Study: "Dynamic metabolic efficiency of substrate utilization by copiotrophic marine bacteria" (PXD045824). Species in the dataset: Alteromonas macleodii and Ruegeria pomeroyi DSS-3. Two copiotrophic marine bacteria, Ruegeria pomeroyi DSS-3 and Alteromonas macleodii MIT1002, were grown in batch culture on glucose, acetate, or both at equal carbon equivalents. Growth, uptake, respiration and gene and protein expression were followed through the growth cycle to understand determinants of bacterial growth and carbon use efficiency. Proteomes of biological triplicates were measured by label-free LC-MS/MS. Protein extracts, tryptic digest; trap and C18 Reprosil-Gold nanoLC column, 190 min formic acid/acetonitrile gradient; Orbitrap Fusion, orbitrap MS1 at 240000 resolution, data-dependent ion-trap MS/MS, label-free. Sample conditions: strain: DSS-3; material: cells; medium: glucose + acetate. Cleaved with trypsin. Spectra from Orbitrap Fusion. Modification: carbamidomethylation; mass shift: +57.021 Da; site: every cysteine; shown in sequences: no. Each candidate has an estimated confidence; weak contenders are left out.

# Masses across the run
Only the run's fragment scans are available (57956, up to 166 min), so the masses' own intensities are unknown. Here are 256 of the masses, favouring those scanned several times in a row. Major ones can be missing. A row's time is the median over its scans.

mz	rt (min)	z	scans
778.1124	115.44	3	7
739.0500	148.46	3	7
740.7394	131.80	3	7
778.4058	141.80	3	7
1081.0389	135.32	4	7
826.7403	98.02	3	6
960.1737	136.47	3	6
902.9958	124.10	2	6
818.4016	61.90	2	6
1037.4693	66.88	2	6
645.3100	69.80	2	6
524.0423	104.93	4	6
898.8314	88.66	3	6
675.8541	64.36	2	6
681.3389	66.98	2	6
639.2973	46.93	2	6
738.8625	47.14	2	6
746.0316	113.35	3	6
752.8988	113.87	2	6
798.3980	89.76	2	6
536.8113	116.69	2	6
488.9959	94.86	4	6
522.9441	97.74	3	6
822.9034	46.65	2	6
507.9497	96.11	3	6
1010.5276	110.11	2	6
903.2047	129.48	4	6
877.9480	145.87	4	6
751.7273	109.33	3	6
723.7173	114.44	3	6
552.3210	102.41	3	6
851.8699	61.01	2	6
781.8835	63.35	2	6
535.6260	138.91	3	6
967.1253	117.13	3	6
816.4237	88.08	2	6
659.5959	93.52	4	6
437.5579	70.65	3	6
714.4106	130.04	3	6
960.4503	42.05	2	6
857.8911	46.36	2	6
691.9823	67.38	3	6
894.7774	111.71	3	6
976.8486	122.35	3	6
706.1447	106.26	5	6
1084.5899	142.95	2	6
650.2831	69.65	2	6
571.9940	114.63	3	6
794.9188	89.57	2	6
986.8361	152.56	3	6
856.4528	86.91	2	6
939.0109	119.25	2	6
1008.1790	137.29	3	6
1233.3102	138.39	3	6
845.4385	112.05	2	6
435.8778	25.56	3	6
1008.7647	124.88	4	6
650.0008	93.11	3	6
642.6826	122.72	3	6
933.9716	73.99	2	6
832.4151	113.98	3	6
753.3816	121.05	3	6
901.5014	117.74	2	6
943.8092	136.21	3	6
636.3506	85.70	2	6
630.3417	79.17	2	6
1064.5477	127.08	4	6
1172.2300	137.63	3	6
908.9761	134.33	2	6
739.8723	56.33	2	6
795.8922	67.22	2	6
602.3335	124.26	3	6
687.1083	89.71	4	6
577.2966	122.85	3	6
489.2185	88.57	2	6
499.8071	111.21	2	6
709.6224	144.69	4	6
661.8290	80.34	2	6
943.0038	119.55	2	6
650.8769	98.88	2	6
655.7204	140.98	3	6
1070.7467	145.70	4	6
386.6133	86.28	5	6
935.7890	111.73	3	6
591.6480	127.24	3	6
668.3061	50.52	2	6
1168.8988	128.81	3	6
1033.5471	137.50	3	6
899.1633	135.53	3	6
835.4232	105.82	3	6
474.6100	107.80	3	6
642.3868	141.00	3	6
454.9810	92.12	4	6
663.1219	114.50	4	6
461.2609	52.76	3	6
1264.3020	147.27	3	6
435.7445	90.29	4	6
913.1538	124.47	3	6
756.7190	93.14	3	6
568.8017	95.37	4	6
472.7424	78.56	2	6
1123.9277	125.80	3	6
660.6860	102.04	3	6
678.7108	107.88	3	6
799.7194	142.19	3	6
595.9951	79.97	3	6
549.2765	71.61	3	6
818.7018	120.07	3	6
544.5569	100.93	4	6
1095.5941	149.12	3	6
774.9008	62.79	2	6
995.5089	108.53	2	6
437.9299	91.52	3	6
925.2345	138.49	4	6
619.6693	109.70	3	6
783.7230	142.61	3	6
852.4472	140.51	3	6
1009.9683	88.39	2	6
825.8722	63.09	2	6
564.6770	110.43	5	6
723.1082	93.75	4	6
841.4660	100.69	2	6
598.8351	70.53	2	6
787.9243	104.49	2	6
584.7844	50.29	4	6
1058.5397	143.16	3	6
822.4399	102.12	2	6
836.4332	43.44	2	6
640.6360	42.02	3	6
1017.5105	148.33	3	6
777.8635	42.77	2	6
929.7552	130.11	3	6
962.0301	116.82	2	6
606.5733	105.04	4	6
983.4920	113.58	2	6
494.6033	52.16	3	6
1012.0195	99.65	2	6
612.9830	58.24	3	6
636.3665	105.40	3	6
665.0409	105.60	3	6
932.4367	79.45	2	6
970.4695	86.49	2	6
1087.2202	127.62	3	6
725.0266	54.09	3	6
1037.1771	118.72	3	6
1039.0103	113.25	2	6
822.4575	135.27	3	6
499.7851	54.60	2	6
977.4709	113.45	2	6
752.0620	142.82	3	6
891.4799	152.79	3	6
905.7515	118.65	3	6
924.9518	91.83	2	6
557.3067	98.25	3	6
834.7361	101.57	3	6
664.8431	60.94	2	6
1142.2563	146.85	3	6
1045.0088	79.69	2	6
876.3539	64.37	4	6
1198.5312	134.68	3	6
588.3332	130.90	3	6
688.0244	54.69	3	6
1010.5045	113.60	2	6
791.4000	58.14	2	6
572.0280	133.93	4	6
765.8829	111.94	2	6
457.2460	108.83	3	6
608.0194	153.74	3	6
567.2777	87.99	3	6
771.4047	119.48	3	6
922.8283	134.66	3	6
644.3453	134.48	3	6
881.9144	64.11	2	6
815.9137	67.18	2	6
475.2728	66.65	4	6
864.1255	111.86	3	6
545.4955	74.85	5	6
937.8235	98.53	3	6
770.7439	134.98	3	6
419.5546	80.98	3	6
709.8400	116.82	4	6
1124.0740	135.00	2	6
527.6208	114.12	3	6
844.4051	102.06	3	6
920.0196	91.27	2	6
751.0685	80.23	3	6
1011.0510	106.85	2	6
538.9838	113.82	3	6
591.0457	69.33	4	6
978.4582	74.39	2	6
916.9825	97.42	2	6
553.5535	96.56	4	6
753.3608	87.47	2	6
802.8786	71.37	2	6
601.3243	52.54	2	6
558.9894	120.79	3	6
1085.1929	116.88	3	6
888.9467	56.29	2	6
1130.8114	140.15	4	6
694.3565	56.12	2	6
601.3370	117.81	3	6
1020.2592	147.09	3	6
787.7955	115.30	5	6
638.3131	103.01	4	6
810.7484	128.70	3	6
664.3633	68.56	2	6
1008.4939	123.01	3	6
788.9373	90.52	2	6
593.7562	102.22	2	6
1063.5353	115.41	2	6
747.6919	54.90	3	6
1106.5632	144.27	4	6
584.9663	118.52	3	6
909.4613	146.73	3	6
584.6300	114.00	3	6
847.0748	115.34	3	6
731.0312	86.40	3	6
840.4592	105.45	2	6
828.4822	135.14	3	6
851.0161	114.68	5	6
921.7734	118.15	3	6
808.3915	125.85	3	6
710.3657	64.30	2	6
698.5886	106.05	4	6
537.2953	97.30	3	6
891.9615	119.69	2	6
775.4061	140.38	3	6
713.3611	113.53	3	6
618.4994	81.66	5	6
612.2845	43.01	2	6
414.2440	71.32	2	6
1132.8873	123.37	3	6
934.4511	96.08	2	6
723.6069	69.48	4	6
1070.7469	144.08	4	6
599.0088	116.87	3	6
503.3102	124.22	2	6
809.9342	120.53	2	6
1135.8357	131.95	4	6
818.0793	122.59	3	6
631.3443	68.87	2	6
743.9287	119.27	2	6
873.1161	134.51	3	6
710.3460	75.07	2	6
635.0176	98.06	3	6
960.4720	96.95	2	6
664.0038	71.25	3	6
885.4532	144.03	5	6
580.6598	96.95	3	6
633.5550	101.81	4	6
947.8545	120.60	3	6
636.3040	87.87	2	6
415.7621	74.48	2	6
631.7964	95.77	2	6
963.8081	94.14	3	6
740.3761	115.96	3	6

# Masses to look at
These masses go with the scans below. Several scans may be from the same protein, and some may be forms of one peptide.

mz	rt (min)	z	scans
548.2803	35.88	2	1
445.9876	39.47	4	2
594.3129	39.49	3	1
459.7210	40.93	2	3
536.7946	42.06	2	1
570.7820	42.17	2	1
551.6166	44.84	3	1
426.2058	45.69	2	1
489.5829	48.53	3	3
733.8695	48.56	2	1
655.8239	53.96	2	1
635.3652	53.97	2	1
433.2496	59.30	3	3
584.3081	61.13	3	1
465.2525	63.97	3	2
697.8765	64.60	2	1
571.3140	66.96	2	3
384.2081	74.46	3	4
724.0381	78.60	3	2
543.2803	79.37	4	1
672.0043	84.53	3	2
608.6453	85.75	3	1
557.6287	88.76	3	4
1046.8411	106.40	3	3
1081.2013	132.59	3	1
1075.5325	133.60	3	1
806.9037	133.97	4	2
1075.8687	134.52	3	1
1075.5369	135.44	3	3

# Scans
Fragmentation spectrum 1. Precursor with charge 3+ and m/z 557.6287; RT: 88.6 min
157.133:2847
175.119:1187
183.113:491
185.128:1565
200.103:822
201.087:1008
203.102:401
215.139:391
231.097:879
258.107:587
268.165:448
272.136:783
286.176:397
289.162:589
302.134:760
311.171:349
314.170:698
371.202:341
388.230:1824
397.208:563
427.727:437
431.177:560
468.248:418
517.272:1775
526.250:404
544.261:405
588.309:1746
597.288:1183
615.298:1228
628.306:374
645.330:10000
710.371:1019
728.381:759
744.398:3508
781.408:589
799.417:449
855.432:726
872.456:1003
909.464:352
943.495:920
Peak assignments: y1 +R at 175.119; y2 +N at 289.162; y3 +V at 388.230; y4 +E at 517.272; y5 +A at 588.309; y6 +G at 645.330; y7 +V at 744.398; y8 +Q at 872.456; y9 +A at 943.495; b2 +AL at 185.128; b3 +T at 286.176; b6 +EAE at 615.298; b7 +L at 728.381; b8 +A at 799.417; y2-NH3 at 272.136; y3-NH3 at 371.202; y6-NH3 at 628.306; y8-NH3 at 855.432; y8-H2O 2+ at 427.727; b3-H2O at 268.165; b4-H2O at 397.208; b5-H2O at 468.248; b6-H2O at 597.288; b7-H2O at 710.371; b8-H2O at 781.408; b9-H2O at 909.464; a2 at 157.133; int. AQ at 200.103; int. EA at 201.087; int. TE-CO at 203.102; int. LT at 215.139; int. TE at 231.097; int. GAE at 258.107; int. TEA at 302.134; int. AEL at 314.170; int. TEAE at 431.177
Leading candidate: ALTEAELAQVGAEVNR
ID confidence: 98%
Source protein: Alanine--tRNA ligase (alaS, Q5LRU1)

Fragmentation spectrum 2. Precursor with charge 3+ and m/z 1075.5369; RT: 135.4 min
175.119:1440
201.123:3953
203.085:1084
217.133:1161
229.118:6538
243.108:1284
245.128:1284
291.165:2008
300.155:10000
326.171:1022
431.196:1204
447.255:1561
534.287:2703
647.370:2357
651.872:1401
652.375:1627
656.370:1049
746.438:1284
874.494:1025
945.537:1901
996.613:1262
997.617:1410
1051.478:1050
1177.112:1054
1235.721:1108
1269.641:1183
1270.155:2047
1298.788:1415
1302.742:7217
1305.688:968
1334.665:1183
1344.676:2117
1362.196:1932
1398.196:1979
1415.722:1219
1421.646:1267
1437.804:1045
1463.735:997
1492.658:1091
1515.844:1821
Peak assignments: y3 +SGK at 291.165; y5 +GV at 447.255; y6 +S at 534.287; y7 +L at 647.370; y8 +V at 746.438; y9 +Q at 874.494; y10 +A at 945.537; y13 +PFL at 1302.742; y13 2+ at 651.872; y16 +GGV at 1515.844; y25 2+ at 1177.112; y27 2+ +GQ at 1269.641; y30 2+ +GGA at 1362.196; b2 +DL at 229.118; b3 +A at 300.155; b4 +M at 431.196; a2 at 201.123; int. AM at 203.085; int. PF-CO at 217.133; int. GQG at 243.108; int. PF at 245.128; int. PFLAQV at 656.370; y13 2+ M+1 at 652.375
Leading candidate: DLAMAGGAGQGGGAETHEVGGVPFLAQVLSGVSGK
ID confidence: 90%
Source protein: Alanine--tRNA ligase (alaS, Q5LRU1)

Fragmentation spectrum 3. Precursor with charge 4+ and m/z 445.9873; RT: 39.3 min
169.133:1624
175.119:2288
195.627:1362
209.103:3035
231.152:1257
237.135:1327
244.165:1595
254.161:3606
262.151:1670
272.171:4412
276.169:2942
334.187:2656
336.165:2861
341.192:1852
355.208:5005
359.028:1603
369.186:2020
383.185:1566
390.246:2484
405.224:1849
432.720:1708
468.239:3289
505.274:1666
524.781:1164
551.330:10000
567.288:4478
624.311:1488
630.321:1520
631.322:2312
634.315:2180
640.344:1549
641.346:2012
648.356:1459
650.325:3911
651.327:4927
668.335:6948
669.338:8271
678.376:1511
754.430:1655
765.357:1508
Peak assignments: y3 +SRK at 390.246; y3 2+ at 195.627; y4 +D at 505.274; y5 +E at 634.315; b6 at 765.357; b6 2+ at 383.185; b7 2+ +V at 432.720; b8 2+ +A at 468.239; b9 2+ +L at 524.781; b11-NH3 2+ at 630.321
Leading candidate: LENRDHVALVEDSRK
ID confidence: 99%
Source protein: Alanine--tRNA ligase (alaS, Q5LRU1)
Likely also present: RPSPETIPVHAK [z=3] - b2 at 254.161; b3 at 341.192; y3 at 355.208; y5 at 551.330; b5 at 567.288; b6 at 668.335

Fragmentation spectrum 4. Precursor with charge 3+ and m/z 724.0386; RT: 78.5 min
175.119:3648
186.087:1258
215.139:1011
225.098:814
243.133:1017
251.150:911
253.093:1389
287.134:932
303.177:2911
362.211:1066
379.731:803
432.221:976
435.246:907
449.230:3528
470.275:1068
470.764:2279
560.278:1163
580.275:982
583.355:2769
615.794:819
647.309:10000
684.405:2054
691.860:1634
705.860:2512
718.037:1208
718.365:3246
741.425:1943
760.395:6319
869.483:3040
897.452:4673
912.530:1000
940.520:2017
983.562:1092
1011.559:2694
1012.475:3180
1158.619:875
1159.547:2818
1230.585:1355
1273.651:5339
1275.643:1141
Peak assignments: y1 +R at 175.119; y3 +GA at 303.177; y4 +E at 432.221; y5 +Q at 560.278; y6 +S at 647.309; y7 +L at 760.395; y8 +H at 897.452; y8 2+ at 449.230; y9 +D at 1012.475; y10 +F at 1159.547; y10 2+ at 580.275; y11 +A at 1230.585; y11 2+ at 615.794; b4 at 470.275; b5 +L at 583.355; b6 +T at 684.405; b7 +G at 741.425; b8 +Q at 869.483; b8 2+ at 435.246; b9 +A at 940.520; b9 2+ at 470.764; b10 +A at 1011.559; b11 +F at 1158.619; b12 +D at 1273.651; b13 2+ +H at 705.860; b7-H2O 2+ at 362.211; a9 at 912.530; a10 at 983.562; precursor-H2O 3+ at 718.037; precursor-NH3 3+ at 718.365; int. GQ at 186.087; int. LT at 215.139; int. DH-CO at 225.098; int. IE at 243.133; int. HL at 251.150; int. DH at 253.093; int. TGQ at 287.134
Leading candidate: RIEALTGQAAFDHLSQEGAR
ID confidence: 99%
Source protein: Alanine--tRNA ligase (alaS, Q5LRU1)

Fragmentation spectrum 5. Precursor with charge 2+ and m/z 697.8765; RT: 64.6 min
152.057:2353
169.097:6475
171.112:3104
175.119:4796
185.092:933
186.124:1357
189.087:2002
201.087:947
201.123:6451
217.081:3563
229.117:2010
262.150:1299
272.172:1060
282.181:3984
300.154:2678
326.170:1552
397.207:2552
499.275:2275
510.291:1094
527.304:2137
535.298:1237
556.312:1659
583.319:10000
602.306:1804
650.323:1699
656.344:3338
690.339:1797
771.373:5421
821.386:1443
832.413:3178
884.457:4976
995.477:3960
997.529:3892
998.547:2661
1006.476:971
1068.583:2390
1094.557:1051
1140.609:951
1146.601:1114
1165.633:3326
Peak assignments: y1 +R at 175.119; y2 +S at 262.150; y4 +HK at 527.304; y5 +E at 656.344; y6 +D at 771.373; y7 +I at 884.457; y8 2+ +L at 499.275; y9 +A at 1068.583; y10 +P at 1165.633; y10 2+ at 583.319; b2 +DL at 229.117; b3 +P at 326.170; b4 +A at 397.207; b5 +L at 510.291; a2 at 201.123; int. PA at 169.097; int. LPA at 282.181
Leading candidate: DLPALIDEHKSR as its M+1 isotope
ID confidence: 99%
Source protein: Alanine--tRNA ligase (alaS, Q5LRU1)

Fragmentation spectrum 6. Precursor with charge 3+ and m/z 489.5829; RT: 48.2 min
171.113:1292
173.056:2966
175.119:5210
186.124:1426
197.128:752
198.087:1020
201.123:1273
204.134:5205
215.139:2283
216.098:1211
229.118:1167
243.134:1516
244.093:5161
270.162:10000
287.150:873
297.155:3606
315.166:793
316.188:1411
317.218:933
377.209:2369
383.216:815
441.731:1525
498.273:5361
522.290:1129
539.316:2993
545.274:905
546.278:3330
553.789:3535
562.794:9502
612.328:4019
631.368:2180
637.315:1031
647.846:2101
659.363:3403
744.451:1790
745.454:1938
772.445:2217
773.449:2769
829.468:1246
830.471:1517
Peak assignments: y1 +R at 175.119; y4 +HAR at 539.316; y4 2+ at 270.162; y6 2+ +VD at 377.209; y7 2+ +E at 441.731; y8 2+ +L at 498.273; y9 2+ +E at 562.794; y10 2+ +V at 612.328; y11 2+ +A at 647.846; b2 +GD at 173.056; b3 +A at 244.093; y4-NH3 at 522.290; y5-NH3 at 637.315; y9-H2O 2+ at 553.789; a3 at 216.098; int. AV at 171.113; int. VE-CO at 201.123; int. EL-CO at 215.139; int. VE at 229.118; int. EL at 243.134
Leading candidate: GDAVELEVDHARR
ID confidence: 99%
Source protein: Alanine--tRNA ligase (alaS, Q5LRU1)
Likely also present: FRQNLLGK [z=2] - y2 at 204.134; y3 at 317.218; b4 at 546.278; b5 at 659.363; b6 at 772.445; b7 at 829.468

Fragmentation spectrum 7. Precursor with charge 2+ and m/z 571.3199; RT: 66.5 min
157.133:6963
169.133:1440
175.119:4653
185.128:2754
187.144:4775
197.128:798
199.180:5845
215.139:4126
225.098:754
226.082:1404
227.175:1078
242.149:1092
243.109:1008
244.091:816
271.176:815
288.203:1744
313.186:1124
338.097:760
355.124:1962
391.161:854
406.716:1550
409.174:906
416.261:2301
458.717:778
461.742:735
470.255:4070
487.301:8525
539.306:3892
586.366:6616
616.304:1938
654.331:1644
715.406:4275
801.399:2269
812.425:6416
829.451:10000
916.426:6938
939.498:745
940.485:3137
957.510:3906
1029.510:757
Peak assignments: y1 +R at 175.119; y2 +L at 288.203; y3 +Q at 416.261; y4 +A at 487.301; y5 +V at 586.366; y6 +E at 715.406; y7 +N at 829.451; y8 +Q at 957.510; b2 +AL at 185.128; b3 +Q at 313.186; y2-NH3 at 271.176; y7-NH3 at 812.425; y7-NH3 2+ at 406.716; y8-H2O at 939.498; y8-NH3 at 940.485; y8-H2O 2+ at 470.255; a2 at 157.133; int. NE-H2O at 226.082; int. LQ at 242.149; int. QN at 243.109; int. NE at 244.091
Leading candidate: ALQNEVAQLR
ID confidence: 99%
Source protein: Alanine--tRNA ligase (alaS, Q5LRU1)
Likely also present: LIDFDGHAVR [z=2] - b2 at 227.175; y5 at 539.306; y6 at 654.331; y7 at 801.399; y8 at 916.426; y9 at 1029.510

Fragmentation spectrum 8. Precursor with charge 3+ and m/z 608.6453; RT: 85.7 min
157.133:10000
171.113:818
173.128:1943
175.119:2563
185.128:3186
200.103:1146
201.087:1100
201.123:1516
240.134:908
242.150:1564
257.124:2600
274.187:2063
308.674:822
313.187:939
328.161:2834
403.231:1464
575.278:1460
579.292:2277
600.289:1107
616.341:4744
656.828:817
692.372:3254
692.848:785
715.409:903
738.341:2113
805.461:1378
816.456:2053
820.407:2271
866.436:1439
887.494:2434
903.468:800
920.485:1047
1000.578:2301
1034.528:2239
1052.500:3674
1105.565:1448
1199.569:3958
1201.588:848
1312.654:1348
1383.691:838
Peak assignments: y1 +R at 175.119; y2 +V at 274.187; y3 +E at 403.231; y5 +GD at 575.278; y6 +Y at 738.341; y7 +K at 866.436; y9 +GE at 1052.500; y10 +F at 1199.569; y10 2+ at 600.289; y11 +L at 1312.654; y11 2+ at 656.828; y12 +A at 1383.691; y15 2+ +GAQ at 820.407; b2 +AI at 185.128; b3 +G at 242.150; b4 +A at 313.187; a2 at 157.133; int. IG at 171.113; int. AQ at 200.103; int. GAQ at 257.124; int. GAQA at 328.161
Leading candidate: AIGAQALFGEKYGDEVR
ID confidence: 99%
Source protein: Alanine--tRNA ligase (alaS, Q5LRU1)
Likely also present: LSGYAETVLATVPESKR [z=3] - b2 at 201.123; y5 at 616.341; y6 at 715.409; y7 at 816.456; y8 at 887.494; y9 at 1000.578

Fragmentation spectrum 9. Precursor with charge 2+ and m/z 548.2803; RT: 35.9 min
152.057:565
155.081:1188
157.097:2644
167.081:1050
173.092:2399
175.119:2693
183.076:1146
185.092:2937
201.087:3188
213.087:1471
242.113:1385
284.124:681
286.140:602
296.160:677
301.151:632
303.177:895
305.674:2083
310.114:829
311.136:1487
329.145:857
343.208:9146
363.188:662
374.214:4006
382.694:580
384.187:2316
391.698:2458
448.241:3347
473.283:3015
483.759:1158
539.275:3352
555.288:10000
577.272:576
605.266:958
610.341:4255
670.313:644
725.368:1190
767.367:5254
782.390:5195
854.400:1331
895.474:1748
Peak assignments: y1 +R at 175.119; y2 +Q at 303.177; y3 +A at 374.214; y4 +V at 473.283; y5 +H at 610.341; y5 2+ at 305.674; y6 +D at 725.368; y6 2+ at 363.188; y7 +G at 782.390; y7 2+ at 391.698; y8 +L at 895.474; y8 2+ at 448.241; y9 2+ +A at 483.759; b2 +EA at 201.087; y7-H2O 2+ at 382.694; b2-H2O at 183.076; b3-H2O at 296.160; b6-H2O at 605.266; a2 at 173.092; precursor-H2O 2+ at 539.275; int. LGD at 286.140; int. GDH at 310.114
Leading candidate: EALGDHVAQR
ID confidence: 99%
Source protein: Alanine--tRNA ligase (alaS, Q5LRU1)

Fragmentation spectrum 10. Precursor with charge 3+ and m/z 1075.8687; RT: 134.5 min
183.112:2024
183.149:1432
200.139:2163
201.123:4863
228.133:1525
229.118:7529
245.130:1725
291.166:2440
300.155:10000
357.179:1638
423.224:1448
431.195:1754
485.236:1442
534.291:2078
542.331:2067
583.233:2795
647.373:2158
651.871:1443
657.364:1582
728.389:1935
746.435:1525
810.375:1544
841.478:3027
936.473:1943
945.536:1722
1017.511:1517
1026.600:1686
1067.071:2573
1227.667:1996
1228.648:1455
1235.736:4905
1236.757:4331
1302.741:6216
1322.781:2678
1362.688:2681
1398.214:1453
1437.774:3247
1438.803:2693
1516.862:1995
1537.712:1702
Compared with scan 2, this peptide measures about 1.00 Da heavier. Recurring here: that scan's b4, y3, y6, y7, y8, y10, y13 and y13 2+. Moved by the same mass, divided by the ion's charge: that scan's y30 2+ to 1362.688.
Peak assignments: y3 +SGK at 291.166; y6 +SGV at 534.291; y7 +L at 647.373; y8 +V at 746.435; y10 +AQ at 945.536; y13 +PFL at 1302.741; y13 2+ at 651.871; y30 2+ at 1362.688; y31 2+ +A at 1398.214; b2 +DL at 229.118; b3 +A at 300.155; b4 +M at 431.195; a2 at 201.123; int. QV-CO at 200.139; int. QV at 228.133; int. PF at 245.130
Leading candidate: DLAMAGGAGQ[Deamidated]GGGAETHEVGGVPFLAQVLSGVSGK
ID confidence: 50%
Other possibilities: DLAMAGGAGQGGGAETHEVGGVPFLAQVLSGVSGK as its M+1 isotope - 25%; other - 25%
Source protein: Alanine--tRNA ligase (alaS, Q5LRU1), if the peptide is right

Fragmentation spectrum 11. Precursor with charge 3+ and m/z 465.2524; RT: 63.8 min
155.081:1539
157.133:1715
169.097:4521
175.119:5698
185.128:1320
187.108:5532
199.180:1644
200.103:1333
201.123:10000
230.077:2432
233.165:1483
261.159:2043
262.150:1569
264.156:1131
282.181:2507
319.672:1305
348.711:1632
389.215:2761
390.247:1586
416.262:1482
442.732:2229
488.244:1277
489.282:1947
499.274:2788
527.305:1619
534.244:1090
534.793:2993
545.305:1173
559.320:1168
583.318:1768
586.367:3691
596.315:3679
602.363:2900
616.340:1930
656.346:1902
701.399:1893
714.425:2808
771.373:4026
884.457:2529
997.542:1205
Peak assignments: y1 +R at 175.119; y2 +S at 262.150; y3 +K at 390.247; y4 +H at 527.305; y4 2+ at 264.156; y5 +E at 656.346; y6 +D at 771.373; y7 +I at 884.457; y7 2+ at 442.732; y8 +L at 997.542; y8 2+ at 499.274; y9 2+ +A at 534.793; y10 2+ +P at 583.318; y10 3+ at 389.215; y5-H2O 2+ at 319.672; a2 at 201.123; int. AL-CO at 157.133; int. PA at 169.097; int. AL at 185.128; int. LPA at 282.181
Leading candidate: DLPALIDEHKSR
ID confidence: 99%
Source protein: Alanine--tRNA ligase (alaS, Q5LRU1)

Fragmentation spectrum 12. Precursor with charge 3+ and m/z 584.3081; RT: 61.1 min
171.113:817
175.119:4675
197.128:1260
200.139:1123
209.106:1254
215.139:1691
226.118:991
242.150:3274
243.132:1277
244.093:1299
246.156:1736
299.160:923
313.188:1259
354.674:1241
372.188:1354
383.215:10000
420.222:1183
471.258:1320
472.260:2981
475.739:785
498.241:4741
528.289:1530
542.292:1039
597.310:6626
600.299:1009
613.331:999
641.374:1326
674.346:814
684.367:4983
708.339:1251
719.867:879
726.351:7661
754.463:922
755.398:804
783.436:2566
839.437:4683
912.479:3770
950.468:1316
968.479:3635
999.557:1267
Peak assignments: y1 +R at 175.119; y2 +A at 246.156; y3 +H at 383.215; y4 +D at 498.241; y5 +V at 597.310; y5 2+ at 299.160; y6 +E at 726.351; y7 +L at 839.437; y7 2+ at 420.222; y8 +E at 968.479; y13 2+ at 719.867; b3 +GAL at 242.150; b4 +A at 313.188; b7 +KGD at 613.331; b8 +A at 684.367; b9 +V at 783.436; b10 +E at 912.479; y6-H2O at 708.339; y6-H2O 2+ at 354.674; y8-H2O at 950.468; y8-H2O 2+ at 475.739; int. AV at 171.113; int. AK at 200.139; int. EL-CO at 215.139; int. EL at 243.132; int. GDA at 244.093; int. AKGD at 372.188
Leading candidate: GALAKGDAVELEVDHAR
ID confidence: 99%
Source protein: Alanine--tRNA ligase (alaS, Q5LRU1)

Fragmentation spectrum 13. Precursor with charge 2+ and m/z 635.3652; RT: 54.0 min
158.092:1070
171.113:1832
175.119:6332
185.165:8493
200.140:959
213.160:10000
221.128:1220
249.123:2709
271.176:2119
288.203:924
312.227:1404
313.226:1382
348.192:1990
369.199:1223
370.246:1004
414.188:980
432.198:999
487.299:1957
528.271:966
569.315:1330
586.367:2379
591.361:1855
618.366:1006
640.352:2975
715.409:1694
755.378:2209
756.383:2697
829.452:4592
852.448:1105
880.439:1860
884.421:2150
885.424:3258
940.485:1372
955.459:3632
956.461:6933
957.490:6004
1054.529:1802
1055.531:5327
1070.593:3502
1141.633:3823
Compared with scan 7, this peptide measures about 128.09 Da heavier. Shared peaks include that scan's y1, y2, y4, y5, y6 and y7. Shifted by that mass: that scan's b2 to 313.226 (b3 here).
Peak assignments: y1 +R at 175.119; y2 +L at 288.203; y4 +AQ at 487.299; y5 +V at 586.367; y6 +E at 715.409; y7 +N at 829.452; y9 +LQ at 1070.593; y10 +A at 1141.633; b2 +KA at 200.140; b3 +L at 313.226; y1-NH3 at 158.092; y2-NH3 at 271.176; y8-NH3 at 940.485
Leading candidate: KALQNEVAQLR
ID confidence: 99%
Source protein: Alanine--tRNA ligase (alaS, Q5LRU1)
Likely also present: VLVAEDASLGHR [z=2] - b2 at 213.160; b3 at 312.227; y3 at 369.199; y5 at 569.315; y6 at 640.352; y7 at 755.378; y8 at 884.421; y9 at 955.459; y10 at 1054.529

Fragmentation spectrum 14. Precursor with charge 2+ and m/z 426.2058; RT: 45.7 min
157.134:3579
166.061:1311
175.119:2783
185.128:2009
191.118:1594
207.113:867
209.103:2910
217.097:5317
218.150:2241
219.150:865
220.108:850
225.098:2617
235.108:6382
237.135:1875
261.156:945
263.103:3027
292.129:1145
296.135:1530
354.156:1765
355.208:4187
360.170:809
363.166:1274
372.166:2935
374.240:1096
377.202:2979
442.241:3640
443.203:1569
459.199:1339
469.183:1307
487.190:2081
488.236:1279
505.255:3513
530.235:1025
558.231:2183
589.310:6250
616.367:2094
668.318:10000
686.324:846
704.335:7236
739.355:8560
Peak assignments: y2 +AK at 218.150; y3 +H at 355.208; y4 +S at 442.241; y5 +F at 589.310; y6 +D at 704.335; b2 +FD at 263.103; y6-H2O at 686.324; a2 at 235.108; int. SHA at 296.135; int. FSH-H2O at 354.156; int. FSH at 372.166; int. FSHA at 443.203; int. DFSH at 487.190
Leading candidate: FDFSHAK
ID confidence: 99%
Source protein: Alanine--tRNA ligase (alaS, Q5LRU1)

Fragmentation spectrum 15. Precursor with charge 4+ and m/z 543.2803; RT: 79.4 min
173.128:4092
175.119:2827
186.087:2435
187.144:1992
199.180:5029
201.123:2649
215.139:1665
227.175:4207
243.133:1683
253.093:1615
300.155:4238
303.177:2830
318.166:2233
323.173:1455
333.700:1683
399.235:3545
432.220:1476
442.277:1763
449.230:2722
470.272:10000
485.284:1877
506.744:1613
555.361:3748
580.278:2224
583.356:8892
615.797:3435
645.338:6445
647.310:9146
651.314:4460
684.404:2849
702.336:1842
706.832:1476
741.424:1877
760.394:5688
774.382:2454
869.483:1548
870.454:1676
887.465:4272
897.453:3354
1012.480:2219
The same neutral mass as scan 4, in a different charge state. Shared peaks include scan 4's y4, y6, y7, y8, y8 2+, y9, y10 2+ and y11 2+.
Peak assignments: y1 +R at 175.119; y3 +GA at 303.177; y4 +E at 432.220; y6 +SQ at 647.310; y7 +L at 760.394; y8 +H at 897.453; y8 2+ at 449.230; y9 +D at 1012.480; y9 2+ at 506.744; y10 2+ +F at 580.278; y11 2+ +A at 615.797; y12 2+ +A at 651.314; b3 +RIE at 399.235; b4 +A at 470.272; b5 +L at 583.356; b6 +T at 684.404; b7 +G at 741.424; b8 +Q at 869.483; y13-NH3 2+ at 706.832; b6-H2O 2+ at 333.700; a4 at 442.277; a5 at 555.361; int. LS-CO at 173.128; int. GQ at 186.087; int. LT-CO at 187.144; int. LS at 201.123; int. LT at 215.139; int. IE at 243.133; int. DH at 253.093
Leading candidate: RIEALTGQAAFDHLSQEGAR
ID confidence: 99%
Source protein: Alanine--tRNA ligase (alaS, Q5LRU1)

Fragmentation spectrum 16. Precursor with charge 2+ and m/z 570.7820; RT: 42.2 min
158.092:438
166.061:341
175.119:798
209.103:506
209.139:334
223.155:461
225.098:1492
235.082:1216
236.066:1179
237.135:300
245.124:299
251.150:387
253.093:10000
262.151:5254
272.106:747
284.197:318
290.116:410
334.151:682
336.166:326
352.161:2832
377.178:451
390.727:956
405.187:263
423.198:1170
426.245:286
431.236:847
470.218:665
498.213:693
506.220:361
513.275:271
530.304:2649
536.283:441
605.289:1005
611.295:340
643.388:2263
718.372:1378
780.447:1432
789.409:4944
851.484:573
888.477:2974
Peak assignments: y1 +R at 175.119; y2 +S at 262.151; y3 +D at 377.178; y4 +E at 506.220; y5 +V at 605.289; y6 +L at 718.372; y7 +A at 789.409; y8 +V at 888.477; y9 2+ +H at 513.275; b2 +DH at 253.093; b3 +V at 352.161; b4 +A at 423.198; b5 +L at 536.283; y1-NH3 at 158.092; y2-NH3 at 245.124; b2-H2O at 235.082; b3-H2O at 334.151; b4-H2O at 405.187; a2 at 225.098; int. HV-CO at 209.139; int. HV at 237.135; int. VAL at 284.197
Leading candidate: DHVALVEDSR
ID confidence: 90%
Source protein: Alanine--tRNA ligase (alaS, Q5LRU1)

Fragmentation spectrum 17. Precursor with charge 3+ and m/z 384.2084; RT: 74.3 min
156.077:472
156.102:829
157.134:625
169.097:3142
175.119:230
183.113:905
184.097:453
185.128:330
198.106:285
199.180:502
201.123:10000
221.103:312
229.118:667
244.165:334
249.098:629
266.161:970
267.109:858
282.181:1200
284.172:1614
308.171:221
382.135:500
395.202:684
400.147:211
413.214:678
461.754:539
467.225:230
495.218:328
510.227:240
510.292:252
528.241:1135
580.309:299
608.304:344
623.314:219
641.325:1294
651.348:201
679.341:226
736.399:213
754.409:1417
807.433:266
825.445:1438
Against scan 11, the neutral mass is about 243.13 Da lighter. Shifted by that mass: that scan's y4 to 284.172 (y2 here), y5 to 413.214 (y3 here), y6 to 528.241 (y4 here), y7 to 641.325 (y5 here), y8 to 754.409 (y6 here).
Peak assignments: y2 +HK at 284.172; y3 +E at 413.214; y4 +D at 528.241; y5 +I at 641.325; y6 +L at 754.409; y7 +A at 825.445; y8 2+ +P at 461.754; y8 3+ at 308.171; b2 +DL at 229.118; b5 +PAL at 510.292; y2-H2O at 266.161; y3-H2O at 395.202; y3-H2O 2+ at 198.106; y4-H2O at 510.227; y5-H2O at 623.314; y6-H2O at 736.399; y7-H2O at 807.433; a2 at 201.123; int. AL-CO at 157.134; int. PA at 169.097; int. AL at 185.128; int. EH-H2O at 249.098; int. EH at 267.109; int. LPA at 282.181; int. DEH at 382.135; int. IDEH at 495.218
Leading candidate: DLPALIDEHK
ID confidence: 99%
Source protein: Alanine--tRNA ligase (alaS, Q5LRU1)

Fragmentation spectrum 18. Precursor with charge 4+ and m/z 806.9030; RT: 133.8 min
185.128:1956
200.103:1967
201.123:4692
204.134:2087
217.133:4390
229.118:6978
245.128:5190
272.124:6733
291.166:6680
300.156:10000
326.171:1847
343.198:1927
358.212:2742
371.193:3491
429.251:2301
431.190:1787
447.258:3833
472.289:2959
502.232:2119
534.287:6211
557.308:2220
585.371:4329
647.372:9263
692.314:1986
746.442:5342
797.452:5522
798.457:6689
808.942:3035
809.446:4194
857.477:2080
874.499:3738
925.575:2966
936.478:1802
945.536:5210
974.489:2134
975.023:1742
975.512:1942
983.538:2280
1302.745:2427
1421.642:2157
Same neutral mass as scan 2, in a different charge state, but 2 min earlier. The peaks in common include that scan's y3, y5, y6, y7, y8, y9, y10 and y13.
Peak assignments: y2 +GK at 204.134; y3 +S at 291.166; y5 +GV at 447.258; y6 +S at 534.287; y7 +L at 647.372; y8 +V at 746.442; y9 +Q at 874.499; y10 +A at 945.536; y13 +PFL at 1302.745; b2 +DL at 229.118; b3 +A at 300.156; b5 +MA at 502.232; y9-NH3 at 857.477; a2 at 201.123; int. LA at 185.128; int. AQ at 200.103; int. PF-CO at 217.133; int. PF at 245.128; int. PFL at 358.212; int. PFLA at 429.251; int. PFLAQ at 557.308
Leading candidate: DLAMAGGAGQGGGAETHEVGGVPFLAQVLSGVSGK
ID confidence: 90%
Source protein: Alanine--tRNA ligase (alaS, Q5LRU1)

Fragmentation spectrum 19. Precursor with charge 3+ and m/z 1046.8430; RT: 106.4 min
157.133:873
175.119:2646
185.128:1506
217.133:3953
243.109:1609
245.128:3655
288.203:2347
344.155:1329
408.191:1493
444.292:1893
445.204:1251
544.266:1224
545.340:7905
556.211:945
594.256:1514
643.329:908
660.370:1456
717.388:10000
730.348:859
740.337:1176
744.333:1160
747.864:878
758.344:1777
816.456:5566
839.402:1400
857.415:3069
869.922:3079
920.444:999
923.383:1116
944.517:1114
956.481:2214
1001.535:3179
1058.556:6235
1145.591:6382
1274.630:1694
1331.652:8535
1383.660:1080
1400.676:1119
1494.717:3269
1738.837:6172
Peak assignments: y1 +R at 175.119; y2 +I at 288.203; y4 +GV at 444.292; y5 +T at 545.340; y6 +D at 660.370; y7 +G at 717.388; y8 +V at 816.456; y9 +Q at 944.517; y10 +G at 1001.535; y11 +G at 1058.556; y12 +S at 1145.591; y13 +E at 1274.630; y14 +G at 1331.652; y15 +Y at 1494.717; y15 2+ at 747.864; y17 +PF at 1738.837; y17 2+ at 869.922; y18 2+ +T at 920.444; b2 +IA at 185.128; b8 at 758.344; b9 +V at 857.415; b10 +V at 956.481; b14 at 1400.676; b8-H2O at 740.337; b9-H2O at 839.402; b14-NH3 at 1383.660; a2 at 157.133; a8 at 730.348; int. PF-CO at 217.133; int. NQ at 243.109; int. PF at 245.128; int. TNQ at 344.155; int. PFY at 408.191; int. TNQT at 445.204; int. PFYGE at 594.256
Leading candidate: IAEGGSGWVVTNQTPFYGESGGQVGDTGVIR
ID confidence: 99%
Source protein: Alanine--tRNA ligase (alaS, Q5LRU1)

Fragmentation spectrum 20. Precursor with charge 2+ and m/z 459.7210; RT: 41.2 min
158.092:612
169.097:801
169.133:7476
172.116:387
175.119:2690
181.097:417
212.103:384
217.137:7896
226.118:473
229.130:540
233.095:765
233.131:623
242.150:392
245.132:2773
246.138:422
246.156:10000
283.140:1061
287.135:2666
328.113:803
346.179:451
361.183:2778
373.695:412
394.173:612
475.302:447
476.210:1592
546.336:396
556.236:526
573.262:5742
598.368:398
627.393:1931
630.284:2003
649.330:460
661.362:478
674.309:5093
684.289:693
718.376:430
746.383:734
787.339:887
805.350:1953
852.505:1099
Peak assignments: y1 +R at 175.119; y2 +A at 246.156; y3 +D at 361.183; y4 +D at 476.210; y5 +P at 573.262; y5 2+ at 287.135; y6 +T at 674.309; y7 +M at 805.350; b2 +IM at 245.132; b3 +T at 346.179; y1-NH3 at 158.092; y2-NH3 at 229.130; y5-NH3 at 556.236; y7-H2O at 787.339; y7-H2O 2+ at 394.173; a2 at 217.137; int. MT at 233.095; int. PDD at 328.113
Leading candidate: IMTPDDAR
ID confidence: 99%
Source protein: Alanine--tRNA ligase (alaS, Q5LRU1)

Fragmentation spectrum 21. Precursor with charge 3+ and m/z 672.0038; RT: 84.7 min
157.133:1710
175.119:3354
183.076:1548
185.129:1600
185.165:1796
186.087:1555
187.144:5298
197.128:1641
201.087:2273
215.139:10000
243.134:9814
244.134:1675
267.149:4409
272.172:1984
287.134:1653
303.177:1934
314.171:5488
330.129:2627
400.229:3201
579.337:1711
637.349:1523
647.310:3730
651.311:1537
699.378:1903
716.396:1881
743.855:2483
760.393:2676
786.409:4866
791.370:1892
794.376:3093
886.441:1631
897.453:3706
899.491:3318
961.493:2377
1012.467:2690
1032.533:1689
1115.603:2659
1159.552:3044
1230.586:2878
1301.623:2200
Against scan 15, this peptide measures about 156.10 Da lighter. Recurring here: that scan's y1, y3, y6, y7, y8 and y12 2+. Moved by the same mass: that scan's b3 to 243.134 (b2 here), b4 to 314.171 (b3 here).
Peak assignments: y1 +R at 175.119; y3 +GA at 303.177; y6 +SQE at 647.310; y7 +L at 760.393; y8 +H at 897.453; y10 +FD at 1159.552; y11 +A at 1230.586; y12 +A at 1301.623; y12 2+ at 651.311; y14 2+ +GQ at 743.855; y15 2+ +T at 794.376; y17 2+ +AL at 886.441; b2 +IE at 243.134; b3 +A at 314.171; a2 at 215.139; int. AL-CO at 157.133; int. EA-H2O at 183.076; int. AL at 185.129; int. GQ at 186.087; int. EA at 201.087; int. TGQ at 287.134
Leading candidate: IEALTGQAAFDHLSQEGAR
ID confidence: 99%
Source protein: Alanine--tRNA ligase (alaS, Q5LRU1)

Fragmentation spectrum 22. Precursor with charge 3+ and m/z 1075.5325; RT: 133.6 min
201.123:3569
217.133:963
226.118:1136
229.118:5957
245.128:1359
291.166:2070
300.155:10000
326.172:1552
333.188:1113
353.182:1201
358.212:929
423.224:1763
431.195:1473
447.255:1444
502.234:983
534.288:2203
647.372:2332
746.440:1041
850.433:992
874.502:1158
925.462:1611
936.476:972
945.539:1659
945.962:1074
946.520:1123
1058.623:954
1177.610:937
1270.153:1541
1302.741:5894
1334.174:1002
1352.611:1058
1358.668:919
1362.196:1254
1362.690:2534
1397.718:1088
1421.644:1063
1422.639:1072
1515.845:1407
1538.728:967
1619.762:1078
The same neutral mass as scan 18, at another charge and at about the same time. Recurring here: scan 18's y3, y5, y6, y7, y8, y9, y10 and y13.
Peak assignments: y3 +SGK at 291.166; y5 +GV at 447.255; y6 +S at 534.288; y7 +L at 647.372; y8 +V at 746.440; y9 +Q at 874.502; y10 +A at 945.539; y11 +L at 1058.623; y13 +PF at 1302.741; y16 +GGV at 1515.845; y30 2+ at 1362.196; y31 2+ +A at 1397.718; b2 +DL at 229.118; b3 +A at 300.155; b4 +M at 431.195; b5 +A at 502.234; a2 at 201.123; int. PF-CO at 217.133; int. PF at 245.128; int. PFL at 358.212; y30 2+ M+1 at 1362.690
Leading candidate: DLAMAGGAGQGGGAETHEVGGVPFLAQVLSGVSGK
ID confidence: 90%
Source protein: Alanine--tRNA ligase (alaS, Q5LRU1)

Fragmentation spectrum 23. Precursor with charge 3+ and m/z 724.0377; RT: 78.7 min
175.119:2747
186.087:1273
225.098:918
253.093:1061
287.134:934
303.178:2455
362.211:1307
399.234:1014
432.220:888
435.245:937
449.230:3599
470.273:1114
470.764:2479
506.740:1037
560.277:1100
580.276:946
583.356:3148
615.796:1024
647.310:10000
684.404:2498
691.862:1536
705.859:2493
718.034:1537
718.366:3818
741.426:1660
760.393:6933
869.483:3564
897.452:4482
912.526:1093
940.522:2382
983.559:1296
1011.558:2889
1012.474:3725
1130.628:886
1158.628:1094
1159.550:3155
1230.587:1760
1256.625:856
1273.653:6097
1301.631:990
Same neutral mass as scan 15, at another charge. Recurring here: scan 15's y6, y7, y8, y8 2+, y9, y9 2+, y10 2+ and y11 2+.
Peak assignments: y1 +R at 175.119; y3 +GA at 303.178; y4 +E at 432.220; y5 +Q at 560.277; y6 +S at 647.310; y7 +L at 760.393; y8 +H at 897.452; y8 2+ at 449.230; y9 +D at 1012.474; y9 2+ at 506.740; y10 +F at 1159.550; y10 2+ at 580.276; y11 +A at 1230.587; y11 2+ at 615.796; y12 +A at 1301.631; b3 +RIE at 399.234; b4 +A at 470.273; b5 +L at 583.356; b6 +T at 684.404; b7 +G at 741.426; b8 +Q at 869.483; b8 2+ at 435.245; b9 +A at 940.522; b9 2+ at 470.764; b10 +A at 1011.558; b11 +F at 1158.628; b12 +D at 1273.653; b13 2+ +H at 705.859; b7-H2O 2+ at 362.211; b12-NH3 at 1256.625; a9 at 912.526; a10 at 983.559; a11 at 1130.628; precursor-H2O 3+ at 718.034; precursor-NH3 3+ at 718.366; int. GQ at 186.087; int. DH-CO at 225.098; int. DH at 253.093; int. TGQ at 287.134
Leading candidate: RIEALTGQAAFDHLSQEGAR
ID confidence: 99%
Source protein: Alanine--tRNA ligase (alaS, Q5LRU1)

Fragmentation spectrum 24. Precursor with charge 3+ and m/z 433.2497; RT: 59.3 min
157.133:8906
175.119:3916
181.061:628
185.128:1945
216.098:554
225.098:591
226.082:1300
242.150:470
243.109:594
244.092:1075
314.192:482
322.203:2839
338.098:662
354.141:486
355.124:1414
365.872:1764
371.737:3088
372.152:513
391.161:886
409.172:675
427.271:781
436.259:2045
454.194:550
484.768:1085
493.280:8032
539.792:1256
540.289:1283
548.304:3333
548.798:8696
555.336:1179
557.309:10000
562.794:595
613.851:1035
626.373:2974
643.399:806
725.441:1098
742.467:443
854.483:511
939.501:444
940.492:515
Against scan 7, the neutral mass is about 156.10 Da heavier. Recurring here: that scan's b2 and y1. Shifted by that mass: scan 7's y4 to 643.399 (y5 here), y5 to 742.467 (y6 here).
Peak assignments: y1 +R at 175.119; y5 at 643.399; y5 2+ at 322.203; y6 +V at 742.467; y6 2+ at 371.737; y7 2+ +E at 436.259; y8 2+ +N at 493.280; y9 2+ +Q at 557.309; y10 2+ +L at 613.851; b2 +AL at 185.128; y2-NH3 at 314.192; y4-NH3 at 555.336; y5-NH3 at 626.373; y6-NH3 at 725.441; y7-NH3 at 854.483; y8-NH3 2+ at 484.768; y9-H2O 2+ at 548.304; y9-NH3 2+ at 548.798; a2 at 157.133; int. NE-CO at 216.098; int. NE-H2O at 226.082; int. LQ at 242.150; int. QN at 243.109; int. NE at 244.092; int. QNE-H2O at 354.141; int. QNE at 372.152
Leading candidate: ALQNEVAQLRR
ID confidence: 99%
Source protein: Alanine--tRNA ligase (alaS, Q5LRU1)

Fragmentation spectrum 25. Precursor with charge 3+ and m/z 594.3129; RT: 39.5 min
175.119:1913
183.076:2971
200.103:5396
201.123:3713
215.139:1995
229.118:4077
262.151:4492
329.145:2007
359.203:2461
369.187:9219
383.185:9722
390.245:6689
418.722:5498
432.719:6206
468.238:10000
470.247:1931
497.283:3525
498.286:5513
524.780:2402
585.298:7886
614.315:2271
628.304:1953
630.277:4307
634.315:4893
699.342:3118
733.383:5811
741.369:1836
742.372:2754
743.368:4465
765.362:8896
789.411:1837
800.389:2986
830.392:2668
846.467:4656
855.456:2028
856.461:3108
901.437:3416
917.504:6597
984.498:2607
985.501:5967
Same neutral mass as scan 3, at another charge and at about the same time. Recurring here: scan 3's b6, b6 2+, b7 2+, b8 2+, b9 2+, y3 and y5.
Peak assignments: y3 +SRK at 390.245; y5 +ED at 634.315; y6 +V at 733.383; y7 +L at 846.467; y8 +A at 917.504; b5 at 628.304; b6 +H at 765.362; b6 2+ at 383.185; b7 2+ +V at 432.719; b8 2+ +A at 468.238; b9 2+ +L at 524.780; a2 at 215.139; int. VE-CO at 201.123; int. VE at 229.118
Leading candidate: LENRDHVALVEDSRK
ID confidence: 99%
Source protein: Alanine--tRNA ligase (alaS, Q5LRU1)

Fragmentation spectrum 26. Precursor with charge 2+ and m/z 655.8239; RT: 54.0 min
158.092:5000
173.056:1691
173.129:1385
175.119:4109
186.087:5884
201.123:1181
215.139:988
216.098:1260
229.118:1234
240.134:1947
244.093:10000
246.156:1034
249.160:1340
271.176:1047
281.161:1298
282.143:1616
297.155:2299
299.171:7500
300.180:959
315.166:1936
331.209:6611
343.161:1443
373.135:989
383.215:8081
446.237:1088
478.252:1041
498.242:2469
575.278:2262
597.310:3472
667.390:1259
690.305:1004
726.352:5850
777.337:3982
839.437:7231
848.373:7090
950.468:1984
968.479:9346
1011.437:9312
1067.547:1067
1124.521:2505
Compared with scan 6, this peptide measures about 156.09 Da lighter. The peaks in common include scan 6's b2, b3 and y1. Moved by the same mass: scan 6's y4 to 383.215 (y3 here).
Peak assignments: y1 +R at 175.119; y2 +A at 246.156; y3 +H at 383.215; y4 +D at 498.242; y5 +V at 597.310; y6 +E at 726.352; y7 +L at 839.437; y8 +E at 968.479; y9 +V at 1067.547; b2 +GD at 173.056; b3 +A at 244.093; b4 +V at 343.161; y1-NH3 at 158.092; y8-H2O at 950.468; a3 at 216.098; a4 at 315.166; int. VE-CO at 201.123; int. VE at 229.118
Leading candidate: GDAVELEVDHAR
ID confidence: 90%
Source protein: Alanine--tRNA ligase (alaS, Q5LRU1)

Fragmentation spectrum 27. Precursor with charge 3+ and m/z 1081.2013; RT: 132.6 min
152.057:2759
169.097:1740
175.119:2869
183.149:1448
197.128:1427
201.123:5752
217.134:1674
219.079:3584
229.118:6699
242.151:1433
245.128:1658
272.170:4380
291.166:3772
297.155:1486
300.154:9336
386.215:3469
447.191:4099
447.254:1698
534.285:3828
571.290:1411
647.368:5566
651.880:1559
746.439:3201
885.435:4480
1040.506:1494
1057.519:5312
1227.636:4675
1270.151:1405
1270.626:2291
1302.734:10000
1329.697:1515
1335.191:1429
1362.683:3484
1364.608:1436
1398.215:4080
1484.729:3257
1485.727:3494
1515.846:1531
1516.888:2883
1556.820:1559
Relative to scan 2, the neutral mass is about 16.99 Da heavier. The peaks in common include scan 2's y3, y5, y6, y7, y8, y13, y13 2+ and y16.
Peak assignments: y3 +SGK at 291.166; y5 +GV at 447.254; y6 +S at 534.285; y7 +L at 647.368; y8 +V at 746.439; y13 at 1302.734; y13 2+ at 651.880; y16 +GGV at 1515.846; y27 2+ at 1270.151; y30 2+ +GGA at 1362.683; y31 2+ +A at 1398.215; b2 +DL at 229.118; b3 +A at 300.154; b4 +M[Oxidation] at 447.191; a2 at 201.123; int. VP at 197.128; int. PF-CO at 217.134; int. AM[Oxidation] at 219.079; int. PF at 245.128
Leading candidate: DLAM[Oxidation]AGGAGQ[Deamidated]GGGAETHEVGGVPFLAQVLSGVSGK
ID confidence: 70%
Other possibilities: DLAM[Oxidation]AGGAGQGGGAETHEVGGVPFLAQVLSGVSGK as its M+1 isotope - 5%; other - 25%
Source protein: Alanine--tRNA ligase (alaS, Q5LRU1), if the peptide is right

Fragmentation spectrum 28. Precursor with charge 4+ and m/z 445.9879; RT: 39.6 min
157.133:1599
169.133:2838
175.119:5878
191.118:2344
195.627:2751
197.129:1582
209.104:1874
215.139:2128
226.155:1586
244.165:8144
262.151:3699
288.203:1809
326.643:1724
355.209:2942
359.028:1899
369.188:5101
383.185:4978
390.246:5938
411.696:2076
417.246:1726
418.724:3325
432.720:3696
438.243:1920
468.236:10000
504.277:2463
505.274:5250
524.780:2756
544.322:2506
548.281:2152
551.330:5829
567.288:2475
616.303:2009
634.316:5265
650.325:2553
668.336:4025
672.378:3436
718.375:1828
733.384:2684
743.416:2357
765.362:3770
The same precursor as scan 3 and at about the same time. The peaks in common include that scan's b6 2+, b7 2+, b8 2+, b9 2+, y3, y3 2+, y4 and y5.
Peak assignments: y3 +SRK at 390.246; y3 2+ at 195.627; y4 +D at 505.274; y5 +E at 634.316; y6 +V at 733.384; b6 at 765.362; b6 2+ at 383.185; b7 2+ +V at 432.720; b8 2+ +A at 468.236; b9 2+ +L at 524.780; y5-H2O at 616.303; a2 at 215.139
Leading candidate: LENRDHVALVEDSRK
ID confidence: 99%
Source protein: Alanine--tRNA ligase (alaS, Q5LRU1)
Likely also present: RPSPETIPVHAK [z=3] - y3 at 355.209; b4 at 438.243; y5 at 551.330; b5 at 567.288; b6 at 668.336

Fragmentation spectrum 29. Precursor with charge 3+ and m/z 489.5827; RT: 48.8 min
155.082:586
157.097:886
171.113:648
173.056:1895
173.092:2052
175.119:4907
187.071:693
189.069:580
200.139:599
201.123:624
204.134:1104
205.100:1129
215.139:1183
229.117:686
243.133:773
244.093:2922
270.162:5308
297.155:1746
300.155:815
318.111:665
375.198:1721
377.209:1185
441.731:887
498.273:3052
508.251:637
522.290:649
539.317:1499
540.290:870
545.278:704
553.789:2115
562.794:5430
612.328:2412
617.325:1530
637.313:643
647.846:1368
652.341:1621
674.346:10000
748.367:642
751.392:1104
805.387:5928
Same precursor as scan 6. Recurring here: scan 6's y4, y4 2+, y6 2+, y7 2+, y8 2+, y9 2+, y10 2+ and y11 2+.
Peak assignments: y1 +R at 175.119; y4 +HAR at 539.317; y4 2+ at 270.162; y6 2+ +VD at 377.209; y7 2+ +E at 441.731; y8 2+ +L at 498.273; y9 2+ +E at 562.794; y10 2+ +V at 612.328; y11 2+ +A at 647.846; b2 +GD at 173.056; b3 +A at 244.093; y4-NH3 at 522.290; y5-NH3 at 637.313; y9-H2O 2+ at 553.789; int. AV at 171.113; int. DA at 187.071; int. VE-CO at 201.123; int. EL-CO at 215.139; int. VE at 229.117; int. EL at 243.133; int. AVE at 300.155
Leading candidate: GDAVELEVDHARR
ID confidence: 99%
Source protein: Alanine--tRNA ligase (alaS, Q5LRU1)
Likely also present: ATMGELAER [z=2] - b2 at 173.092; y3 at 375.198; y5 at 617.325; y6 at 674.346; y7 at 805.387

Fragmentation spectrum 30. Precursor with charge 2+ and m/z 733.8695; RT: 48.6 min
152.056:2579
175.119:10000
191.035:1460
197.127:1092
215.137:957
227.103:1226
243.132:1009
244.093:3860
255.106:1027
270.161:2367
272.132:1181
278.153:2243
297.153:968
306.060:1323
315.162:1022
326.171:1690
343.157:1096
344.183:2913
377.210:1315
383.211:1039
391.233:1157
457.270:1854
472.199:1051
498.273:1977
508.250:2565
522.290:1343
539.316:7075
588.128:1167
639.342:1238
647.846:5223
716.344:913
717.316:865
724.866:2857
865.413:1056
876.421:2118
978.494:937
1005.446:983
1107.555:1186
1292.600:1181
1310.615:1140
The same neutral mass as scan 29, in a different charge state and at about the same time. Recurring here: scan 29's b3, y1, y4, y6 2+, y8 2+ and y11 2+.
Peak assignments: y1 +R at 175.119; y4 +HAR at 539.316; y6 2+ +VD at 377.210; y8 2+ +LE at 498.273; y11 2+ +AVE at 647.846; b3 +GDA at 244.093; b4 +V at 343.157; b5 +E at 472.199; y4-NH3 at 522.290; y9-NH3 at 1107.555; precursor-H2O 2+ at 724.866; int. EL-CO at 215.137; int. EL at 243.132
Leading candidate: GDAVELEVDHARR
ID confidence: 99%
Source protein: Alanine--tRNA ligase (alaS, Q5LRU1)

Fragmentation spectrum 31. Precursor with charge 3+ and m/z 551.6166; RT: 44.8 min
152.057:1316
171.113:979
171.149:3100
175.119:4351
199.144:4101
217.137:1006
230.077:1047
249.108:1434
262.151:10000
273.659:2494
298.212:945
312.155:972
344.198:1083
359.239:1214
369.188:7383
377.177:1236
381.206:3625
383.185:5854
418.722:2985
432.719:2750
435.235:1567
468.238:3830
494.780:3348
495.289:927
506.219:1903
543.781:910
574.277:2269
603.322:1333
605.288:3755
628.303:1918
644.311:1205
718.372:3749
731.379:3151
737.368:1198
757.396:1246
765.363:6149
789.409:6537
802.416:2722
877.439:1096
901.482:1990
Relative to scan 25, the neutral mass is about 128.09 Da lighter. The peaks in common include scan 25's b5, b6, b6 2+, b7 2+ and b8 2+. Moved by the same mass: scan 25's y3 to 262.151 (y2 here), y5 to 506.219 (y4 here), y6 to 605.288 (y5 here), y7 to 718.372 (y6 here), y8 to 789.409 (y7 here).
Peak assignments: y1 +R at 175.119; y2 +S at 262.151; y3 +D at 377.177; y4 +E at 506.219; y5 +V at 605.288; y6 +L at 718.372; y7 +A at 789.409; b5 at 628.303; b6 +H at 765.363; b6 2+ at 383.185; b7 2+ +V at 432.719; b8 2+ +A at 468.238; a6 at 737.368; int. VA at 171.113
Leading candidate: LENRDHVALVEDSR
ID confidence: 99%
Source protein: Alanine--tRNA ligase (alaS, Q5LRU1)
Likely also present: VVVAGATGNVGR [z=2] - b2 at 199.144; b3 at 298.212; y6 at 603.322; y8 at 731.379; y9 at 802.416; y10 at 901.482

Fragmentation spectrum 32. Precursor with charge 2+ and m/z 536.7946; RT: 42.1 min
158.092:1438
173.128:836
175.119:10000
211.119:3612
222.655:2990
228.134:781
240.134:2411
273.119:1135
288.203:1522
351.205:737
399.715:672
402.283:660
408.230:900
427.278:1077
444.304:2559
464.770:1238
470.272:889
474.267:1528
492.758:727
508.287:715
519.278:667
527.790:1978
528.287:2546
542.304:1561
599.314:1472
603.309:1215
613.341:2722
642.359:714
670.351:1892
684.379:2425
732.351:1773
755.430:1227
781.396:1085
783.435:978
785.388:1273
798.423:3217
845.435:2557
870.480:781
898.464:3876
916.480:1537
Peak assignments: y1 +R at 175.119; y2 +L at 288.203; y3 +R at 444.304; y6 2+ +AAD at 351.205; y7 2+ +N at 408.230; y8 2+ +L at 464.770; y9 2+ +S at 508.287; b8 at 785.388; b9 +L at 898.464; y1-NH3 at 158.092; y3-NH3 at 427.278; y4-NH3 at 542.304; y5-NH3 at 613.341; y6-NH3 at 684.379; y7-NH3 at 798.423; y7-NH3 2+ at 399.715; b3-H2O at 240.134; a9 at 870.480; precursor-H2O 2+ at 527.790; precursor-NH3 2+ at 528.287; int. LN at 228.134
Leading candidate: GSLNAADRLR
ID confidence: 98%
Source protein: Alanine--tRNA ligase (alaS, Q5LRU1)

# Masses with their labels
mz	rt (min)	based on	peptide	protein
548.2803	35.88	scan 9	EALGDHVAQR	alaS
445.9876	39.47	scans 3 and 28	LENRDHVALVEDSRK	alaS
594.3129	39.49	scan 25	LENRDHVALVEDSRK	alaS
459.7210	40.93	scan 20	IMTPDDAR	alaS
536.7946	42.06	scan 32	GSLNAADRLR	alaS
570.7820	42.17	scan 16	DHVALVEDSR	alaS
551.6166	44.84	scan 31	LENRDHVALVEDSR	alaS
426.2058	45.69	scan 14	FDFSHAK	alaS
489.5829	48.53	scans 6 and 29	GDAVELEVDHARR	alaS
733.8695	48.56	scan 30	GDAVELEVDHARR	alaS
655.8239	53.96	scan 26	GDAVELEVDHAR	alaS
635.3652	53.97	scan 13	KALQNEVAQLR	alaS
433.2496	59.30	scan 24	ALQNEVAQLRR	alaS
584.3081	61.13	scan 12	GALAKGDAVELEVDHAR	alaS
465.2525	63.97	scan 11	DLPALIDEHKSR	alaS
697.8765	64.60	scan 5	DLPALIDEHKSR as its M+1 isotope	alaS
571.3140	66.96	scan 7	ALQNEVAQLR	alaS
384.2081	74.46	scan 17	DLPALIDEHK	alaS
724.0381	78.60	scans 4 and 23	RIEALTGQAAFDHLSQEGAR	alaS
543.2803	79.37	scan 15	RIEALTGQAAFDHLSQEGAR	alaS
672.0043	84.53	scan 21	IEALTGQAAFDHLSQEGAR	alaS
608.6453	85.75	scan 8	AIGAQALFGEKYGDEVR	alaS
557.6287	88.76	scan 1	ALTEAELAQVGAEVNR	alaS
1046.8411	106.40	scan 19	IAEGGSGWVVTNQTPFYGESGGQVGDTGVIR	alaS
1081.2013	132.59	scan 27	DLAM[Oxidation]AGGAGQ[Deamidated]GGGAETHEVGGVPFLAQVLSGVSGK (uncertain)	alaS, if the peptide is right
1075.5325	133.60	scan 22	DLAMAGGAGQGGGAETHEVGGVPFLAQVLSGVSGK	alaS
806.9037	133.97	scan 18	DLAMAGGAGQGGGAETHEVGGVPFLAQVLSGVSGK	alaS
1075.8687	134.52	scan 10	DLAMAGGAGQ[Deamidated]GGGAETHEVGGVPFLAQVLSGVSGK (uncertain)	alaS, if the peptide is right
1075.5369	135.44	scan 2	DLAMAGGAGQGGGAETHEVGGVPFLAQVLSGVSGK	alaS

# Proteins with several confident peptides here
- Scans 1, 2, 3, 4, 5, 6, 7, 8, 9, 11, 12, 13, 14, 15, 16, 17, 18, 19, 20, 21, 22, 23, 24, 25, 26, 28, 29, 30, 31 and 32: 21 peptides of Alanine--tRNA ligase (alaS, Q5LRU1). These scans cover residues 481-511, 513-527, 543-560, 579-621, 633-657, 708-727 and 754-812 of its 890 residues. Scans 10 and 27 may belong here too.